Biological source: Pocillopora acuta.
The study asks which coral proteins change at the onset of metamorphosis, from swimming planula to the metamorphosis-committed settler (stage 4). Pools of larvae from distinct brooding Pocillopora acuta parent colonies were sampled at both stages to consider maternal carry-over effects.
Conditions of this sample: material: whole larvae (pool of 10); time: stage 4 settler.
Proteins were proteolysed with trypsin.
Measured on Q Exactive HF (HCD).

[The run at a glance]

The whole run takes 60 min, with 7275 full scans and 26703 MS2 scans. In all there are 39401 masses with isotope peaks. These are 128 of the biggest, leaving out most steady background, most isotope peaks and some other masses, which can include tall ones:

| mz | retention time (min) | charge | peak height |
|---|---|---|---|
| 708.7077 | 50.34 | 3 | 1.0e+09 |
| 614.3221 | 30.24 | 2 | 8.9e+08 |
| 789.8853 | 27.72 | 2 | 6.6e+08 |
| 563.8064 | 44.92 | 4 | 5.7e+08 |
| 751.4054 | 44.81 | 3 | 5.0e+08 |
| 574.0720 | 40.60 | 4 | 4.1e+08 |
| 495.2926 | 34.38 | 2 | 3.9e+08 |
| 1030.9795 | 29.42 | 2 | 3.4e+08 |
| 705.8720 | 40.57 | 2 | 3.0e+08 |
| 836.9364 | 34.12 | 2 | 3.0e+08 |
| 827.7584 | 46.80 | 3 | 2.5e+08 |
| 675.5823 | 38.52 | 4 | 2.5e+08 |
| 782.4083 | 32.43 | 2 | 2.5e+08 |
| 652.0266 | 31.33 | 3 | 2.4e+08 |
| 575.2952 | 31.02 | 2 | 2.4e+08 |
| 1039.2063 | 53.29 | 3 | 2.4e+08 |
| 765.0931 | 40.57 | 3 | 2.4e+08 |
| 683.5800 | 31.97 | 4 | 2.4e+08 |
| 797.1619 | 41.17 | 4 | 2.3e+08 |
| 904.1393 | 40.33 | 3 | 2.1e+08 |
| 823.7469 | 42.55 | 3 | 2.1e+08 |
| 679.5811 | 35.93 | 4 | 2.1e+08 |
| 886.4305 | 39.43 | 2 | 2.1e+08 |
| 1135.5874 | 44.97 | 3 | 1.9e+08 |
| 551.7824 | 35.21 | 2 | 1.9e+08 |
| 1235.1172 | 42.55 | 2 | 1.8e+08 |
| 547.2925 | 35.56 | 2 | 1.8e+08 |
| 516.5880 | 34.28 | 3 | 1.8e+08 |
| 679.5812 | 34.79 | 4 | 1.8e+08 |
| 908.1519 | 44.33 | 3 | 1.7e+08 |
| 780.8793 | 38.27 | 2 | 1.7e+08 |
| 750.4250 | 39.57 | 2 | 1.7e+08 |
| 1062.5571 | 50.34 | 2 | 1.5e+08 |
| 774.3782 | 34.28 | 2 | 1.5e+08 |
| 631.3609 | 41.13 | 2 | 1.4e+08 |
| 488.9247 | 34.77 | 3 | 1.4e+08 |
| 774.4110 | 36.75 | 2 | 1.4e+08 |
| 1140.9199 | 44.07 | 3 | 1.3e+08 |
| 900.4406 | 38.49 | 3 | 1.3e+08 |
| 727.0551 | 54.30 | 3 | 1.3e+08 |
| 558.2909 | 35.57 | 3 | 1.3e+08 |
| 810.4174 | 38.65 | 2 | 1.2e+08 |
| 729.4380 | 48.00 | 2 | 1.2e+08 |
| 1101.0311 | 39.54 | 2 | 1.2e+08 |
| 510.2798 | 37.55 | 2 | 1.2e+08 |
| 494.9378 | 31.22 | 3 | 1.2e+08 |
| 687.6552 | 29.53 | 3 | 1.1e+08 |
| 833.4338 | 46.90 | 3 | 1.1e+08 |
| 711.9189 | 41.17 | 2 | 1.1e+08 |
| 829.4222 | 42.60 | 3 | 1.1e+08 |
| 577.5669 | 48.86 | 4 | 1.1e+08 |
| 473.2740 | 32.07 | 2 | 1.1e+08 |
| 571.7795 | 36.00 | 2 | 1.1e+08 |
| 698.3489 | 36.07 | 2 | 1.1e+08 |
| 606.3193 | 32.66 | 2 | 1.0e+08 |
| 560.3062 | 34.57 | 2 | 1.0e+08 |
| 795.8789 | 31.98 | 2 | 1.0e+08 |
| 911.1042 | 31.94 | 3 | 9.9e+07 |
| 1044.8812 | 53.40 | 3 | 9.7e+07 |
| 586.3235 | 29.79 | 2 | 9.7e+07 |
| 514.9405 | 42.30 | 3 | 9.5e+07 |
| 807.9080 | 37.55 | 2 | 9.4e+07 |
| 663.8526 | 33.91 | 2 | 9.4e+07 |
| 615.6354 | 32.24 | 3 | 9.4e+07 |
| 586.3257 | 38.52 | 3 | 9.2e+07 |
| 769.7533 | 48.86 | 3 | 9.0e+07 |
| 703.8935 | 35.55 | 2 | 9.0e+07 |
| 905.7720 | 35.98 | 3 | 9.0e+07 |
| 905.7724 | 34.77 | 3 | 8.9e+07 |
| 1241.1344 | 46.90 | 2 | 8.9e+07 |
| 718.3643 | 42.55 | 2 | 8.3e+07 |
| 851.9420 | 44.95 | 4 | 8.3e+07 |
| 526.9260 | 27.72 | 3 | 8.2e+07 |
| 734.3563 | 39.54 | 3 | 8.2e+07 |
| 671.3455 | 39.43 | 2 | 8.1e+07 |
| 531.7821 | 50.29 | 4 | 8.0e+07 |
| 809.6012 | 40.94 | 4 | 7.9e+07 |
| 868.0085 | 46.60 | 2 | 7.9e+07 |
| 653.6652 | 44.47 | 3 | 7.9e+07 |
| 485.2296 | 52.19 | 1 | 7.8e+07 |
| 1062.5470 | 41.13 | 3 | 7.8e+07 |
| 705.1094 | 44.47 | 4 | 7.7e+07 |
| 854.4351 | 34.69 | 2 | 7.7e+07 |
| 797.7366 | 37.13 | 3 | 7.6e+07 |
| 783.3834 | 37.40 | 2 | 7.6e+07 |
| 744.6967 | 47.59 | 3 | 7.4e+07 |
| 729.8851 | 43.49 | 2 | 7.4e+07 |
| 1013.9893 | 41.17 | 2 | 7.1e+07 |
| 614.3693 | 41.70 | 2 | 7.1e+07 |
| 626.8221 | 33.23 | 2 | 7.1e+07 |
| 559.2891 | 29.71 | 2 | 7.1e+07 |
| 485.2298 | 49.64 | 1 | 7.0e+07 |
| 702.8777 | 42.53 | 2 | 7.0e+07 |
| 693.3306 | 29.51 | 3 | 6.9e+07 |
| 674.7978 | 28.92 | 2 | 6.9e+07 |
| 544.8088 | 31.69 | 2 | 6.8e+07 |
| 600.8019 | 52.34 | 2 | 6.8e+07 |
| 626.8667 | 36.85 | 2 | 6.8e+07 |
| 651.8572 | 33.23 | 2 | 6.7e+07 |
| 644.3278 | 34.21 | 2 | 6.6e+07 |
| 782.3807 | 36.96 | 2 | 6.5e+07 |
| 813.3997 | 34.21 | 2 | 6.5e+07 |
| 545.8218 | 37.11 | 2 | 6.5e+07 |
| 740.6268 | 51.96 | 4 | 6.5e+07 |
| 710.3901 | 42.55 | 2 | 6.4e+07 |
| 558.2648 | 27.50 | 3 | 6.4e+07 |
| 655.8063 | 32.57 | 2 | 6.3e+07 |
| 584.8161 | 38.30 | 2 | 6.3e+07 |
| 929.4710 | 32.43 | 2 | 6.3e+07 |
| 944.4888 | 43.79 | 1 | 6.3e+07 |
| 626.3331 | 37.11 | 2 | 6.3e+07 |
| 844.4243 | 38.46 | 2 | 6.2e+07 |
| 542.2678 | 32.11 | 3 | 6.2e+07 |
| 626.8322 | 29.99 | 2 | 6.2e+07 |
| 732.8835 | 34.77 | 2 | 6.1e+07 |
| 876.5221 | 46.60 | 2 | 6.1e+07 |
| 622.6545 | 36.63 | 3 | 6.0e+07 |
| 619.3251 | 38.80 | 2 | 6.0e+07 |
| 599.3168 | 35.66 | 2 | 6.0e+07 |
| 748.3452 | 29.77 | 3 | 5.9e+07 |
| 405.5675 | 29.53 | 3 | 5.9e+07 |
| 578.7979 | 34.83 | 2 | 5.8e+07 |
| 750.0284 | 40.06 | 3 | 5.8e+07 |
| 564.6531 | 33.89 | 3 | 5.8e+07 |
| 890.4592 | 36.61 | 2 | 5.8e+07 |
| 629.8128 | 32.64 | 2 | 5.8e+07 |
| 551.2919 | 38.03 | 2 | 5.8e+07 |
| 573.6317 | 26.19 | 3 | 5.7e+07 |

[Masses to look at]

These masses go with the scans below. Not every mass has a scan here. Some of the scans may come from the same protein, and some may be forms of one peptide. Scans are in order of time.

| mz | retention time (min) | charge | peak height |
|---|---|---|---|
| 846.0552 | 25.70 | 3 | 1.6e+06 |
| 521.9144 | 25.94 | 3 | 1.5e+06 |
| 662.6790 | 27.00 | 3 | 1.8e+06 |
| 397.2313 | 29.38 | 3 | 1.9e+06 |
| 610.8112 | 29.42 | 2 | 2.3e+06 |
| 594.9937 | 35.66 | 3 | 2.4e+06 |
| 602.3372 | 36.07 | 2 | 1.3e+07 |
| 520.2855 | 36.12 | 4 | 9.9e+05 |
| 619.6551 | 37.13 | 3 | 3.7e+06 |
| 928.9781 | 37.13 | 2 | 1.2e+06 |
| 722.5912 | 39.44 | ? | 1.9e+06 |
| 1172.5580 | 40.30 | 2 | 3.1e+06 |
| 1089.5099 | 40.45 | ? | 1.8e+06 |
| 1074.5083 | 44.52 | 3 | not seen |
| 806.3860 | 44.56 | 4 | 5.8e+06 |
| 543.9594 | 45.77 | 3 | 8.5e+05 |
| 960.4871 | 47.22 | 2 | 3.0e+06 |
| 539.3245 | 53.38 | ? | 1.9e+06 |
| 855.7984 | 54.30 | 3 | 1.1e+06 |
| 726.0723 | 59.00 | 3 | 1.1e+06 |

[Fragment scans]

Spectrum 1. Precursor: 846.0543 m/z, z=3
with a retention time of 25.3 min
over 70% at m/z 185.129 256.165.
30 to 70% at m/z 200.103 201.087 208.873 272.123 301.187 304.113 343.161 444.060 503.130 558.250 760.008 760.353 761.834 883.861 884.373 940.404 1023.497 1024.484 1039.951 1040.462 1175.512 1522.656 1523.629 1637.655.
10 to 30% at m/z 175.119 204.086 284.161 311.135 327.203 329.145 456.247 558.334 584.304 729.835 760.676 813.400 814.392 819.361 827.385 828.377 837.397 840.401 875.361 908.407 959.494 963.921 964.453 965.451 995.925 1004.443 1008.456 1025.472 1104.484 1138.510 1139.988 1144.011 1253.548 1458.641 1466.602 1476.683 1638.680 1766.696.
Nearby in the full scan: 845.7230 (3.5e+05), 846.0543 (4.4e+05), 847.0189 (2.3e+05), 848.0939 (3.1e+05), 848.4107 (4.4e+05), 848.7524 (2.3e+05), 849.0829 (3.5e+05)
Annotated peaks: 185.129 b2; 256.165 b3; 284.161 y3-NH3; 301.187 y3; 558.334 y5; 1139.988 y21++; 1175.512 y22++
Leading candidate: AIASEAQIEDGPDDDGNMFTRPGK as its M+2 isotope [60%]
Protein: Cytochrome c1, heme protein, mitochondrial (pdam_00018807, A0A3M6UD76, Pocillopora damicornis), if the peptide is right

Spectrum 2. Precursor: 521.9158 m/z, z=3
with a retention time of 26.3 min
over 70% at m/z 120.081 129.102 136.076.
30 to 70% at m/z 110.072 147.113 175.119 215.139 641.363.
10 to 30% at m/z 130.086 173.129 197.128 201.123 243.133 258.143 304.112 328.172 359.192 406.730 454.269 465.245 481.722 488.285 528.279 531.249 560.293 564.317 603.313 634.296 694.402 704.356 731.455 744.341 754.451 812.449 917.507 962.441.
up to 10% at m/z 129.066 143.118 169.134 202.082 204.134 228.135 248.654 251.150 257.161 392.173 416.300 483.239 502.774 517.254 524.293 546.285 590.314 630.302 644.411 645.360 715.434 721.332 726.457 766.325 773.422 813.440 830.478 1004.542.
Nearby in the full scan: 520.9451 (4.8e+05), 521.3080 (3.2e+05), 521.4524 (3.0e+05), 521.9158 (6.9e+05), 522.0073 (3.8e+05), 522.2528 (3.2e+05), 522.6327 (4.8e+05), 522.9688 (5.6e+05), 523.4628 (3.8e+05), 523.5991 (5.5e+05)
Annotated peaks: 110.072 imm(H); 129.102 y1-H2O; 130.086 y1-NH3; 136.076 imm(Y); 147.113 y1; 251.150 b2; 465.245 b4; 564.317 b5; 766.325 y6
Leading candidate: HLVDVAYTEEEMK [90%]
Protein: Cytochrome c1, heme protein, mitochondrial (pdam_00018807, A0A3M6UD76, Pocillopora damicornis)
Another precursor seems to contribute: RGNPVLGVQVQVDGK [z=3] - 204.134 y2; 328.172 b3; 524.293 b5; 546.285 y5; 645.360 y6; 694.402 b7

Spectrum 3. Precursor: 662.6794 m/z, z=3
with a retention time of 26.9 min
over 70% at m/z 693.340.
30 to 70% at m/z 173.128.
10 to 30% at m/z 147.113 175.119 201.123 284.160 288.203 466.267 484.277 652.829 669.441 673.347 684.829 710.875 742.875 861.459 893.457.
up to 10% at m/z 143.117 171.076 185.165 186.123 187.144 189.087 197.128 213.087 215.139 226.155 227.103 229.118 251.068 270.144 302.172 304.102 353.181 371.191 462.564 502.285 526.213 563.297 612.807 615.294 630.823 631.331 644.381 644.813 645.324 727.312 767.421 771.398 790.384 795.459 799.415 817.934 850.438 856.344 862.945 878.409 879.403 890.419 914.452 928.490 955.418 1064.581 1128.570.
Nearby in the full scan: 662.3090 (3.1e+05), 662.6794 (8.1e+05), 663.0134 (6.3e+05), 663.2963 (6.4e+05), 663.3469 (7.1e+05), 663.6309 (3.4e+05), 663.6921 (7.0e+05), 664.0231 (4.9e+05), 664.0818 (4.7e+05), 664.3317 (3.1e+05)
Annotated peaks: 171.076 internal ST-H2O; 173.128 a2; 175.119 y1; 187.144 internal TL-CO; 189.087 internal ST; 197.128 internal VP; 201.123 b2; 215.139 internal TL; 270.144 b3-H2O; 284.160 internal STL-H2O; 302.172 internal STL; 371.191 b4-H2O; 484.277 b5-H2O; 502.285 b5; 644.813 y11++; 684.829 y12-NH3++; 693.340 y12++; 710.875 y13-CH4SO++; 742.875 y13++; 767.421 y14-CH4SO++; 795.459 b8; 799.415 y14++; 861.459 y16-CH4SO++; 893.457 y16++
Leading candidate: TVSTLVPPSPGM(ox)NNRPFR [90%]
Protein: Strictosidine synthase conserved region domain-containing protein (pdam_00012046, A0A3M6THT6, Pocillopora damicornis)

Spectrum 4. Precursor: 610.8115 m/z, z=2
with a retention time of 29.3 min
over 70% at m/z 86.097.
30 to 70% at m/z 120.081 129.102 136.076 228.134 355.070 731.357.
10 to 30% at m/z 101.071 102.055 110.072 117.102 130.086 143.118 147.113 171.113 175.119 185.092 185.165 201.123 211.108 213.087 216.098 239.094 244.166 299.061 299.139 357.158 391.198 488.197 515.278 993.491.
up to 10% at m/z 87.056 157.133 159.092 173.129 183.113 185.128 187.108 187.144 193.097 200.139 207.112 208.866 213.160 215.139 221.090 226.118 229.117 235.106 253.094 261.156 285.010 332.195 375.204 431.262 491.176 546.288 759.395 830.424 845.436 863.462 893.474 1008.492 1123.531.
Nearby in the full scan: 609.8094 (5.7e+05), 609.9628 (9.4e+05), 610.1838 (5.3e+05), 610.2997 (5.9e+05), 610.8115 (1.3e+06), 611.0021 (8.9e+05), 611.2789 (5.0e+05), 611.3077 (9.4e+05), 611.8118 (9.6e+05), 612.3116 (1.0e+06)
Annotated peaks: 101.071 imm(Q); 129.102 y1-H2O; 130.086 y1-NH3; 136.076 imm(Y); 147.113 y1; 200.139 a2; 211.108 b2-NH3; 228.134 b2; 244.166 y2; 357.158 internal VPC(cam); 375.204 y3; 391.198 b3; 488.197 internal PC(cam)VM; 731.357 y6; 830.424 y7; 993.491 y8
Leading candidate: VQYVPC(cam)VMPK [99%]
Protein: WAP domain-containing protein (pdam_00018696, A0A3M6UJ29, Pocillopora damicornis)

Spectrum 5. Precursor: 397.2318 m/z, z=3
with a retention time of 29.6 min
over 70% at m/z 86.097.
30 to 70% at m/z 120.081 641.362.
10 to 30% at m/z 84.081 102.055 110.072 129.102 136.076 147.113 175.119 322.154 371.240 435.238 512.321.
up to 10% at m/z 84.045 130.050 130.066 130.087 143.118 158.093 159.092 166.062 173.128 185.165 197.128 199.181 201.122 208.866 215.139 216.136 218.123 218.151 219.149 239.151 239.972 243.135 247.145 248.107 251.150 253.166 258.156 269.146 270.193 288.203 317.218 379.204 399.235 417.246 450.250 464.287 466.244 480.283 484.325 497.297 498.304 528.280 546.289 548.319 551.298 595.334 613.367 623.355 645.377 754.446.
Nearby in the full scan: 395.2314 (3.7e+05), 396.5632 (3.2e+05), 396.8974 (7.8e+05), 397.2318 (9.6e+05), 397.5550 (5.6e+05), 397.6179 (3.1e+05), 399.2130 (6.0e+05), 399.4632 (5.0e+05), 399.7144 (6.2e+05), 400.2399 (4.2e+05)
Annotated peaks: 84.045 imm(E-H2O); 86.097 imm(L/I); 102.055 imm(E); 158.093 y1-NH3; 175.119 y1; 218.123 y3++; 253.166 b2-NH3; 258.156 y2-CH4SO; 270.193 b2; 322.154 y2; 371.240 y3-CH4SO; 399.235 internal RLE; 435.238 y3; 484.325 a4; 512.321 b4; 528.280 internal RLEE; 548.319 y4; 613.367 a5; 623.355 b5-H2O; 641.362 b5; 754.446 b6
Leading candidate: IRLEEIIM(ox)R as its M+1 isotope [90%]
Protein: Uncharacterized protein (pdam_00004749, A0A3M6UEH4, Pocillopora damicornis)

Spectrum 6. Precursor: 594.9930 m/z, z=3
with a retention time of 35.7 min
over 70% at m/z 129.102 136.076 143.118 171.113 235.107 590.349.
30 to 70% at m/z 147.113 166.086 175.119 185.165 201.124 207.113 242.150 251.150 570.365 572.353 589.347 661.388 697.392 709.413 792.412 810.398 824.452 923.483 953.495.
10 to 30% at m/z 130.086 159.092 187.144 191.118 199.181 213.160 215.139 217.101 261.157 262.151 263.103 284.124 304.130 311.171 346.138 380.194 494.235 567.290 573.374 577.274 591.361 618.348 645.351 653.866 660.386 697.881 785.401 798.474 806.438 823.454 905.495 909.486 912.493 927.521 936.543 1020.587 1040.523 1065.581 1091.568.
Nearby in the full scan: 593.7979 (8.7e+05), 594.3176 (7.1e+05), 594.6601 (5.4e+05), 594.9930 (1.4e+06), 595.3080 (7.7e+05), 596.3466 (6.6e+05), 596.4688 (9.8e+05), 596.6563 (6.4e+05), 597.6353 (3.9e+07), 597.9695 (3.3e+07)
Annotated peaks: 143.118 a2; 171.113 b2; 175.119 y1; 242.150 b3; 494.235 internal ENLH; 572.353 y6; 618.348 y12++; 645.351 y13-NH3++; 653.866 y13++; 709.413 y7; 806.438 y16++; 936.543 y9; 1065.581 y10
Leading candidate: AVAFSAGLENLHGVAGIR as its M+1 isotope [99%]
Protein: procollagen-proline 3-dioxygenase (pdam_00017646, A0A3M6U7E7, Pocillopora damicornis)

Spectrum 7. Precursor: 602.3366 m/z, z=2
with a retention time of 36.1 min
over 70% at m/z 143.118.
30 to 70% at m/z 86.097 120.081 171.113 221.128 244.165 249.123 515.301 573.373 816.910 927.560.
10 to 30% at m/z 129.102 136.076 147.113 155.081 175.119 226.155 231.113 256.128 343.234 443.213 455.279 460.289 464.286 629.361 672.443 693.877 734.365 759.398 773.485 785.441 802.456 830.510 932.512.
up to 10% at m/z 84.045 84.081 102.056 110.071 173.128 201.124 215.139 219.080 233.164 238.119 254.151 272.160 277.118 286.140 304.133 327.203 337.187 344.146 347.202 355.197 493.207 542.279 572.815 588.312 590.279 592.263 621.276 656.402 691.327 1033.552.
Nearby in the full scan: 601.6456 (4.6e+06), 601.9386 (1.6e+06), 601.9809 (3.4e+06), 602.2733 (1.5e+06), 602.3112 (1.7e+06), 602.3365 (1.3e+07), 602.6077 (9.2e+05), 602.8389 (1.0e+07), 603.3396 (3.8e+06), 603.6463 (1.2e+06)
Annotated peaks: 84.045 imm(E-H2O); 84.081 imm(K-NH3); 86.097 imm(L/I); 102.056 imm(E); 120.081 imm(F); 129.102 y1-H2O; 143.118 a2; 147.113 y1; 171.113 b2; 226.155 y2-H2O; 244.165 y2; 254.151 b3-H2O; 272.160 b3; 343.234 y3; 344.146 internal EDV; 443.213 internal EDVV; 656.402 y6; 785.441 y7; 932.512 y8; 1033.552 y9
Leading candidate: GITFEDVVVPK [99%]
Protein: Medium-chain specific acyl-CoA dehydrogenase, mitochondrial (pdam_00012764, A0A3M6TJ63, Pocillopora damicornis)

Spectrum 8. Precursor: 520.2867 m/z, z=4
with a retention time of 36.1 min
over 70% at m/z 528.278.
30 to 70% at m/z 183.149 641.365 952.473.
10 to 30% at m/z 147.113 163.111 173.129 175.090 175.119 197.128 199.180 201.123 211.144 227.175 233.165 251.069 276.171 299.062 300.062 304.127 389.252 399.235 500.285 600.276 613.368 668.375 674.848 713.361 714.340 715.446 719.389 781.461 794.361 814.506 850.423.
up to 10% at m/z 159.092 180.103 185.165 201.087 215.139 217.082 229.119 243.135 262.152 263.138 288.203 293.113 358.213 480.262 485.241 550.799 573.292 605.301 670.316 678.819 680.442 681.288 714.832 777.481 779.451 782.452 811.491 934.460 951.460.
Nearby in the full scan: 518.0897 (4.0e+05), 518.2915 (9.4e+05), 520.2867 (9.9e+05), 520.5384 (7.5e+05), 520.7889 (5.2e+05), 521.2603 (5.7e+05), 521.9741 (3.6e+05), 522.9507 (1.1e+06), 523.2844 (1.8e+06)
Annotated peaks: 243.135 y2-H2O; 358.213 internal PLF; 389.252 internal LFK; 399.235 b3; 500.285 a4; 528.278 b4; 605.301 internal PEVAAH; 613.368 a5; 641.365 b5; 668.375 b11-NH3++; 719.389 y13++; 934.460 y9-H2O; 952.473 y9
Leading candidate: RLEELPLFKPEVAAHSEL [90%]
Protein: procollagen-proline 3-dioxygenase (pdam_00017646, A0A3M6U7E7, Pocillopora damicornis)

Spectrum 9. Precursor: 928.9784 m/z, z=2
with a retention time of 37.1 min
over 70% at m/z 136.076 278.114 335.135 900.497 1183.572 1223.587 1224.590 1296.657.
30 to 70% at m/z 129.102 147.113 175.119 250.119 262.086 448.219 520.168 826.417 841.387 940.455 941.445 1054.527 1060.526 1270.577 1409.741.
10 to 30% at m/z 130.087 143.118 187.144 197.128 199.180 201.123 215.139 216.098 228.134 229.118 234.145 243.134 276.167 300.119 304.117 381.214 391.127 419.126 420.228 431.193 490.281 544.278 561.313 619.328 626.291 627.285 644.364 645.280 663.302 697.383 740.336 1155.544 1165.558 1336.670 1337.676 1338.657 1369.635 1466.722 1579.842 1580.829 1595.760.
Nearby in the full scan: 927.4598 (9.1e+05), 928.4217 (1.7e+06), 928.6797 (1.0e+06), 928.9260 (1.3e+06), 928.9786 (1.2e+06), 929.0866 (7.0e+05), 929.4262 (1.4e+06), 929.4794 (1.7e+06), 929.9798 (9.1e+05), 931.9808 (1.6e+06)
Annotated peaks: 136.076 imm(Y); 175.119 y1; 187.144 internal IT-CO; 197.128 internal IT-H2O; 201.123 internal LD-CO; 215.139 internal IT; 229.118 internal LD; 243.134 internal LE; 250.119 a2; 276.167 y2; 278.114 b2; 335.135 b3; 420.228 a4; 431.193 b4-NH3; 448.219 b4; 544.278 b5-NH3; 826.417 y7; 941.445 y8; 1054.527 y9; 1165.558 y10-H2O; 1183.572 y10; 1296.657 y11; 1409.741 y12; 1579.842 y14
Leading candidate: NYGLLLELDENGHITR [99%]
Protein: Strictosidine synthase conserved region domain-containing protein (pdam_00012046, A0A3M6THT6, Pocillopora damicornis)

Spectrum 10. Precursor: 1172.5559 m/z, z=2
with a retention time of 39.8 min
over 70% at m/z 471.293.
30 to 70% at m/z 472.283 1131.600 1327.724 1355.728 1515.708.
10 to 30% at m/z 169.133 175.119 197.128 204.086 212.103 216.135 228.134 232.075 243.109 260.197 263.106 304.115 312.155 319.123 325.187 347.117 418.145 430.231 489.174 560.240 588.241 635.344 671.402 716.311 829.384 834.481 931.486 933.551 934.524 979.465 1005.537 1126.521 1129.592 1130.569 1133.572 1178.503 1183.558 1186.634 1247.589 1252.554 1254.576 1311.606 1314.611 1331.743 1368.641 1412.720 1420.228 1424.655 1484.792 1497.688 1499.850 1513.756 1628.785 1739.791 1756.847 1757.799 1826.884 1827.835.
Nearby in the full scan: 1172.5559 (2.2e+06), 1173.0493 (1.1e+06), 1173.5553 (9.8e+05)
Annotated peaks: 232.075 b2; 243.109 internal GGAG; 418.145 b4; 472.283 y4; 489.174 b5; 588.241 b6; 635.344 y5; 716.311 b7; 829.384 b8; 979.465 y8; 1126.521 y9; 1183.558 y10; 1254.576 y11; 1311.606 y12; 1368.641 y13; 1497.688 y14-H2O; 1515.708 y14; 1628.785 y15; 1756.847 y16
Leading candidate: C(cam)AADAVQIFGGAGFNTEYPVEK [90%]
Protein: Medium-chain specific acyl-CoA dehydrogenase, mitochondrial (pdam_00012764, A0A3M6TJ63, Pocillopora damicornis)

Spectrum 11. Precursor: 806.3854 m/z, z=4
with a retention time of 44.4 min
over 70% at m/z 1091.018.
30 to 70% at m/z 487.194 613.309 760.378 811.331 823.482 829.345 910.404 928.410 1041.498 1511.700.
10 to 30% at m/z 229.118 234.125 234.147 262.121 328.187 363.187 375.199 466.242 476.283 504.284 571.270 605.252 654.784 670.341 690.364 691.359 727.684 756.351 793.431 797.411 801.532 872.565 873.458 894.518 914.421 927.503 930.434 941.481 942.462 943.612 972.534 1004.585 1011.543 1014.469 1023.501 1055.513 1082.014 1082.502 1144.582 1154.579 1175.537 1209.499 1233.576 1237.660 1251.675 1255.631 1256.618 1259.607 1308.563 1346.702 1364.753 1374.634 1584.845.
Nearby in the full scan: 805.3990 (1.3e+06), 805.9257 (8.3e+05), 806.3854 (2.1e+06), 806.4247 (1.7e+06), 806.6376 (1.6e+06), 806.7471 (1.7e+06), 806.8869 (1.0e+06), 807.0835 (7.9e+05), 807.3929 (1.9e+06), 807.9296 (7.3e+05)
Annotated peaks: 229.118 internal EV; 328.187 internal DVL; 466.242 y4; 487.194 b4; 571.270 internal PGSLSE; 613.309 y5; 727.684 y20+++; 756.351 y13++; 760.378 y6; 811.331 b8-H2O; 829.345 b8; 873.458 y7; 910.404 b9-H2O; 928.410 b9; 972.534 y8; 1023.501 b10-H2O; 1041.498 b10; 1082.014 y20-H2O++; 1082.502 y20-NH3++; 1091.018 y20++; 1144.582 y10; 1259.607 y11; 1374.634 y12; 1511.700 y13
Leading candidate: SFHDPTGSVIPGSLSEVHDDGDVLFFGSFR as its M+1 isotope [90%]
Protein: Strictosidine synthase conserved region domain-containing protein (pdam_00012046, A0A3M6THT6, Pocillopora damicornis)

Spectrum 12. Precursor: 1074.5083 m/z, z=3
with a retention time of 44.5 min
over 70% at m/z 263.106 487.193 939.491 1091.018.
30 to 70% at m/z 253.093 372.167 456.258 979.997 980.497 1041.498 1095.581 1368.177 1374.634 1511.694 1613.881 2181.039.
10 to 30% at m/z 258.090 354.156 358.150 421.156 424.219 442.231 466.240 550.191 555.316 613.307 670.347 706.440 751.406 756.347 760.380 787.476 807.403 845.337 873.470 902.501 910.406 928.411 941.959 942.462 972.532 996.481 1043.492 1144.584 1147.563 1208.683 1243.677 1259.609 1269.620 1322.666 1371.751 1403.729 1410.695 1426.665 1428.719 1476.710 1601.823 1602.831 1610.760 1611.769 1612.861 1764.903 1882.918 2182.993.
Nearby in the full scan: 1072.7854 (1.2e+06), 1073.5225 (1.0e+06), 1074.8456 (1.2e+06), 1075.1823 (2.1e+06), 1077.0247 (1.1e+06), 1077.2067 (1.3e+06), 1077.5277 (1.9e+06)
Annotated peaks: 253.093 internal HD; 354.156 b3-H2O; 372.167 b3; 442.231 internal PTGSV; 466.240 y4; 487.193 b4; 555.316 internal PTGSVI; 613.307 y5; 756.347 y13++; 760.380 y6; 873.470 y7; 910.406 b9-H2O; 928.411 b9; 972.532 y8; 996.481 y28+++; 1041.498 b10; 1091.018 y20++; 1144.584 y10; 1147.563 y21++; 1259.609 y11; 1368.177 y26++; 1374.634 y12; 1511.694 y13; 1610.760 y14; 1611.769 b16; 2181.039 y20
Leading candidate: SFHDPTGSVIPGSLSEVHDDGDVLFFGSFR [90%]
Protein: Strictosidine synthase conserved region domain-containing protein (pdam_00012046, A0A3M6THT6, Pocillopora damicornis)

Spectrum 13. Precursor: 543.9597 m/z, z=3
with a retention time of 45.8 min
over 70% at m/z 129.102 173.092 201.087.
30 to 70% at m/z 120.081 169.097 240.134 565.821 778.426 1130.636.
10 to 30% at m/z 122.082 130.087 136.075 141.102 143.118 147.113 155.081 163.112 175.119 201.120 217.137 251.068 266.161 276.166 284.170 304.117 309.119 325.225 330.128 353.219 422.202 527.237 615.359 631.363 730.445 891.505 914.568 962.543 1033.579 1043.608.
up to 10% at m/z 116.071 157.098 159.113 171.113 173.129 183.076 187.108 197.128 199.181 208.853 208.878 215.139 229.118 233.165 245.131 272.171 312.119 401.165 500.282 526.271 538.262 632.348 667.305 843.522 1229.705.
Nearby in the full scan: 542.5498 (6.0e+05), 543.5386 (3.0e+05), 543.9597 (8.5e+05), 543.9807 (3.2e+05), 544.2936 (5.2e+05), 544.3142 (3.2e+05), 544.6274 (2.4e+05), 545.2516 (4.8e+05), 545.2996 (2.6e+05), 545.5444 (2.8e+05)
Annotated peaks: 120.081 imm(F); 129.102 y1-H2O; 130.087 y1-NH3; 141.102 internal PA-CO; 143.118 internal AV-CO; 147.113 y1; 169.097 internal PA; 171.113 internal AV; 173.092 a2; 183.076 b2-H2O; 197.128 internal VP; 201.087 b2; 240.134 internal PAA; 266.161 y2-H2O; 284.170 y2; 312.119 b3-H2O; 330.128 b3; 353.219 internal PAAI; 401.165 b4; 565.821 y10++; 615.359 y11++; 631.363 y5; 778.426 y6; 891.505 y7; 962.543 y8; 1033.579 y9; 1130.636 y10; 1229.705 y11
Leading candidate: AEEAVPAAIFSFLHK [99%]
Protein: ADP-ribosylhydrolase ARH3 (pdam_00011694, A0A3M6T7R5, Pocillopora damicornis)

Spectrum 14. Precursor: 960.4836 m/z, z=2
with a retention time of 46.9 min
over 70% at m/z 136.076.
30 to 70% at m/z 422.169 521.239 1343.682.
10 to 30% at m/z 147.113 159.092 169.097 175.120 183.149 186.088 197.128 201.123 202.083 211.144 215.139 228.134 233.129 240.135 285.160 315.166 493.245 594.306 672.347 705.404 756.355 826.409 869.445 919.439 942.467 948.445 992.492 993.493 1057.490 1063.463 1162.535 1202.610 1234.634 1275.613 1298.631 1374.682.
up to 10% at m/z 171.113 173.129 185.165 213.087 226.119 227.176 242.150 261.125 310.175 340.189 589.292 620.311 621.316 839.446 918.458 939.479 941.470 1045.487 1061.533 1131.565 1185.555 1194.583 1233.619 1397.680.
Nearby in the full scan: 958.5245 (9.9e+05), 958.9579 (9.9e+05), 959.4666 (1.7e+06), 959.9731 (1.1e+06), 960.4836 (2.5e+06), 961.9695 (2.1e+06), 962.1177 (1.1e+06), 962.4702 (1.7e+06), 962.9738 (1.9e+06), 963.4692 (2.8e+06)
Annotated peaks: 136.076 imm(Y); 147.113 y1; 159.092 imm(W); 228.134 b2; 756.355 y7; 869.445 y8; 1131.565 y10; 1202.610 y11
Leading candidate: LNFWGVAYVLPDDANPK as its M+1 isotope [65%]; alternatively LN(deam)FWGVAYVLPDDANPK [5%]
Deamidation and a 13C precursor both add about 1 Da.
Protein: WAP domain-containing protein (pdam_00018696, A0A3M6UJ29, Pocillopora damicornis), if the peptide is right

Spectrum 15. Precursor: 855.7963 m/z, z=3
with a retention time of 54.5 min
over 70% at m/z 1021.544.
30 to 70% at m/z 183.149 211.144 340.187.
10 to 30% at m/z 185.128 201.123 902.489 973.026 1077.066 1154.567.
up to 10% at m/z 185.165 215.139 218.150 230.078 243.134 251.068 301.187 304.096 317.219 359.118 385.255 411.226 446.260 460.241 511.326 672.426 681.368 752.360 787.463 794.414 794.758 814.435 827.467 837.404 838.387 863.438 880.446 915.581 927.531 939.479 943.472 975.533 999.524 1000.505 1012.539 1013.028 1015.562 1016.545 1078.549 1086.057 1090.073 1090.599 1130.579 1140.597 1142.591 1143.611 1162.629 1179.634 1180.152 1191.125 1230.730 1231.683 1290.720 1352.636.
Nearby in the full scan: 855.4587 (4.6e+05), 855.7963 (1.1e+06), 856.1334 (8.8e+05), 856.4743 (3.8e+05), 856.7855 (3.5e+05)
Annotated peaks: 183.149 internal LP-CO; 185.128 b2; 201.123 y2-NH3; 211.144 internal LP; 215.139 internal LE-CO; 218.150 y2; 243.134 internal LE; 317.219 y3; 340.187 internal PLE; 446.260 y4; 672.426 y6; 787.463 y7; 814.435 b8-H2O; 902.489 y8; 927.531 b9-H2O; 973.026 y17++; 1012.539 y18-H2O++; 1013.028 y18-NH3++; 1015.562 y9; 1021.544 y18++; 1077.066 y19-H2O++; 1086.057 y19++; 1142.591 y20++; 1143.611 b11-NH3; 1162.629 y10; 1191.125 y21++; 1290.720 y11
Leading candidate: ALPLEPPNLNTDKFIDDLLEVAK [99%]
Protein: ADP-ribosylhydrolase ARH3 (pdam_00011694, A0A3M6T7R5, Pocillopora damicornis)

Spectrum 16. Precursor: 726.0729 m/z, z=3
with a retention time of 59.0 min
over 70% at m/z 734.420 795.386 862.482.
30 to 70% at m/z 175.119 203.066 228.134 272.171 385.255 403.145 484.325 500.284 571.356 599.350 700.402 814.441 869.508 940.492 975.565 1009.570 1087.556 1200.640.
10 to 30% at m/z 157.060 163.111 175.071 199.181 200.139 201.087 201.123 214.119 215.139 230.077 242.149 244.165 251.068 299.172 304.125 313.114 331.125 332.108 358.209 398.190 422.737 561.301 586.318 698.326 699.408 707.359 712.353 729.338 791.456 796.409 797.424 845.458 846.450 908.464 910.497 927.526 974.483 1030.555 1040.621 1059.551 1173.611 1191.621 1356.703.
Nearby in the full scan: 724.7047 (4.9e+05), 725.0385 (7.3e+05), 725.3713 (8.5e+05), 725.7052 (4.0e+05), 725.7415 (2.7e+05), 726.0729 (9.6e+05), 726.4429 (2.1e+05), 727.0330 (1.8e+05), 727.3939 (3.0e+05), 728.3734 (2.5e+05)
Annotated peaks: 244.165 y2; 358.209 y3; 561.301 b5; 586.318 y5; 699.408 y6; 869.508 y8; 1030.555 b10
Leading candidate: YGINLIVADAYLGLLEVNPK as its M+1 isotope [90%]
Protein: Strictosidine synthase conserved region domain-containing protein (pdam_00012046, A0A3M6THT6, Pocillopora damicornis)

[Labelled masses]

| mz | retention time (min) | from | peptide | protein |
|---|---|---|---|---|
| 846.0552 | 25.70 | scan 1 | AIASEAQIEDGPDDDGNMFTRPGK as its M+2 isotope (uncertain) | Cytochrome c1, heme protein, mitochondrial (A0A3M6UD76), if the peptide is right |
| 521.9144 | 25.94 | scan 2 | HLVDVAYTEEEMK | Cytochrome c1, heme protein, mitochondrial (A0A3M6UD76) |
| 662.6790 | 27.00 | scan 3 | TVSTLVPPSPGM(ox)NNRPFR | Strictosidine synthase conserved region domain-containing protein (A0A3M6THT6) |
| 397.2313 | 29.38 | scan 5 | IRLEEIIM(ox)R as its M+1 isotope | Uncharacterized protein (A0A3M6UEH4) |
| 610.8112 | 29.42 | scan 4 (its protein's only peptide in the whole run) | VQYVPC(cam)VMPK | WAP domain-containing protein (A0A3M6UJ29) (rests on one peptide) |
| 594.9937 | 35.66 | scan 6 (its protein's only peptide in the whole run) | AVAFSAGLENLHGVAGIR as its M+1 isotope | procollagen-proline 3-dioxygenase (A0A3M6U7E7) (rests on one peptide) |
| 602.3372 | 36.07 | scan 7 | GITFEDVVVPK | Medium-chain specific acyl-CoA dehydrogenase, mitochondrial (A0A3M6TJ63) |
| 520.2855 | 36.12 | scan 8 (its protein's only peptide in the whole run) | RLEELPLFKPEVAAHSEL | procollagen-proline 3-dioxygenase (A0A3M6U7E7) (rests on one peptide) |
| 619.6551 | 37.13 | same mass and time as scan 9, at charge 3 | NYGLLLELDENGHITR | Strictosidine synthase conserved region domain-containing protein (A0A3M6THT6) |
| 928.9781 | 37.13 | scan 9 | NYGLLLELDENGHITR | Strictosidine synthase conserved region domain-containing protein (A0A3M6THT6) |
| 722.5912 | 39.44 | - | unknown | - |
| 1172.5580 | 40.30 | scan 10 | C(cam)AADAVQIFGGAGFNTEYPVEK | Medium-chain specific acyl-CoA dehydrogenase, mitochondrial (A0A3M6TJ63) |
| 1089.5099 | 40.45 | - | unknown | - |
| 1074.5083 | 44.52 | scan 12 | SFHDPTGSVIPGSLSEVHDDGDVLFFGSFR | Strictosidine synthase conserved region domain-containing protein (A0A3M6THT6) |
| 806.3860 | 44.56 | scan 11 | SFHDPTGSVIPGSLSEVHDDGDVLFFGSFR as its M+1 isotope | Strictosidine synthase conserved region domain-containing protein (A0A3M6THT6) |
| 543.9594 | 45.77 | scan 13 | AEEAVPAAIFSFLHK | ADP-ribosylhydrolase ARH3 (A0A3M6T7R5) |
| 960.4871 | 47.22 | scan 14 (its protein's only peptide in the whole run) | LNFWGVAYVLPDDANPK as its M+1 isotope (uncertain) | WAP domain-containing protein (A0A3M6UJ29), if the peptide is right (rests on one peptide) |
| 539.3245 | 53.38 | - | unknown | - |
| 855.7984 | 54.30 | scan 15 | ALPLEPPNLNTDKFIDDLLEVAK | ADP-ribosylhydrolase ARH3 (A0A3M6T7R5) |
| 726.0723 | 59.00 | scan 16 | YGINLIVADAYLGLLEVNPK as its M+1 isotope | Strictosidine synthase conserved region domain-containing protein (A0A3M6THT6) |

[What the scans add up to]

- Scans 3, 9, 11, 12 and 16: 4 peptides of Strictosidine synthase conserved region domain-containing protein (pdam_00012046, A0A3M6THT6, Pocillopora damicornis). These scans cover residues 370-389, 392-409 and 567-612 of its 623 residues.
- Scans 6 and 8: 2 peptides of procollagen-proline 3-dioxygenase (pdam_00017646, A0A3M6U7E7, Pocillopora damicornis). These scans cover residues 634-651 and 688-705 of its 705 residues.
- Scans 7 and 10: 2 peptides of Medium-chain specific acyl-CoA dehydrogenase, mitochondrial (pdam_00012764, A0A3M6TJ63, Pocillopora damicornis). These scans cover residues 249-259 and 368-389 of its 424 residues.
- Scans 13 and 15: 2 peptides of ADP-ribosylhydrolase ARH3 (pdam_00011694, A0A3M6T7R5, Pocillopora damicornis). These scans cover residues 180-202 and 265-279 of its 350 residues.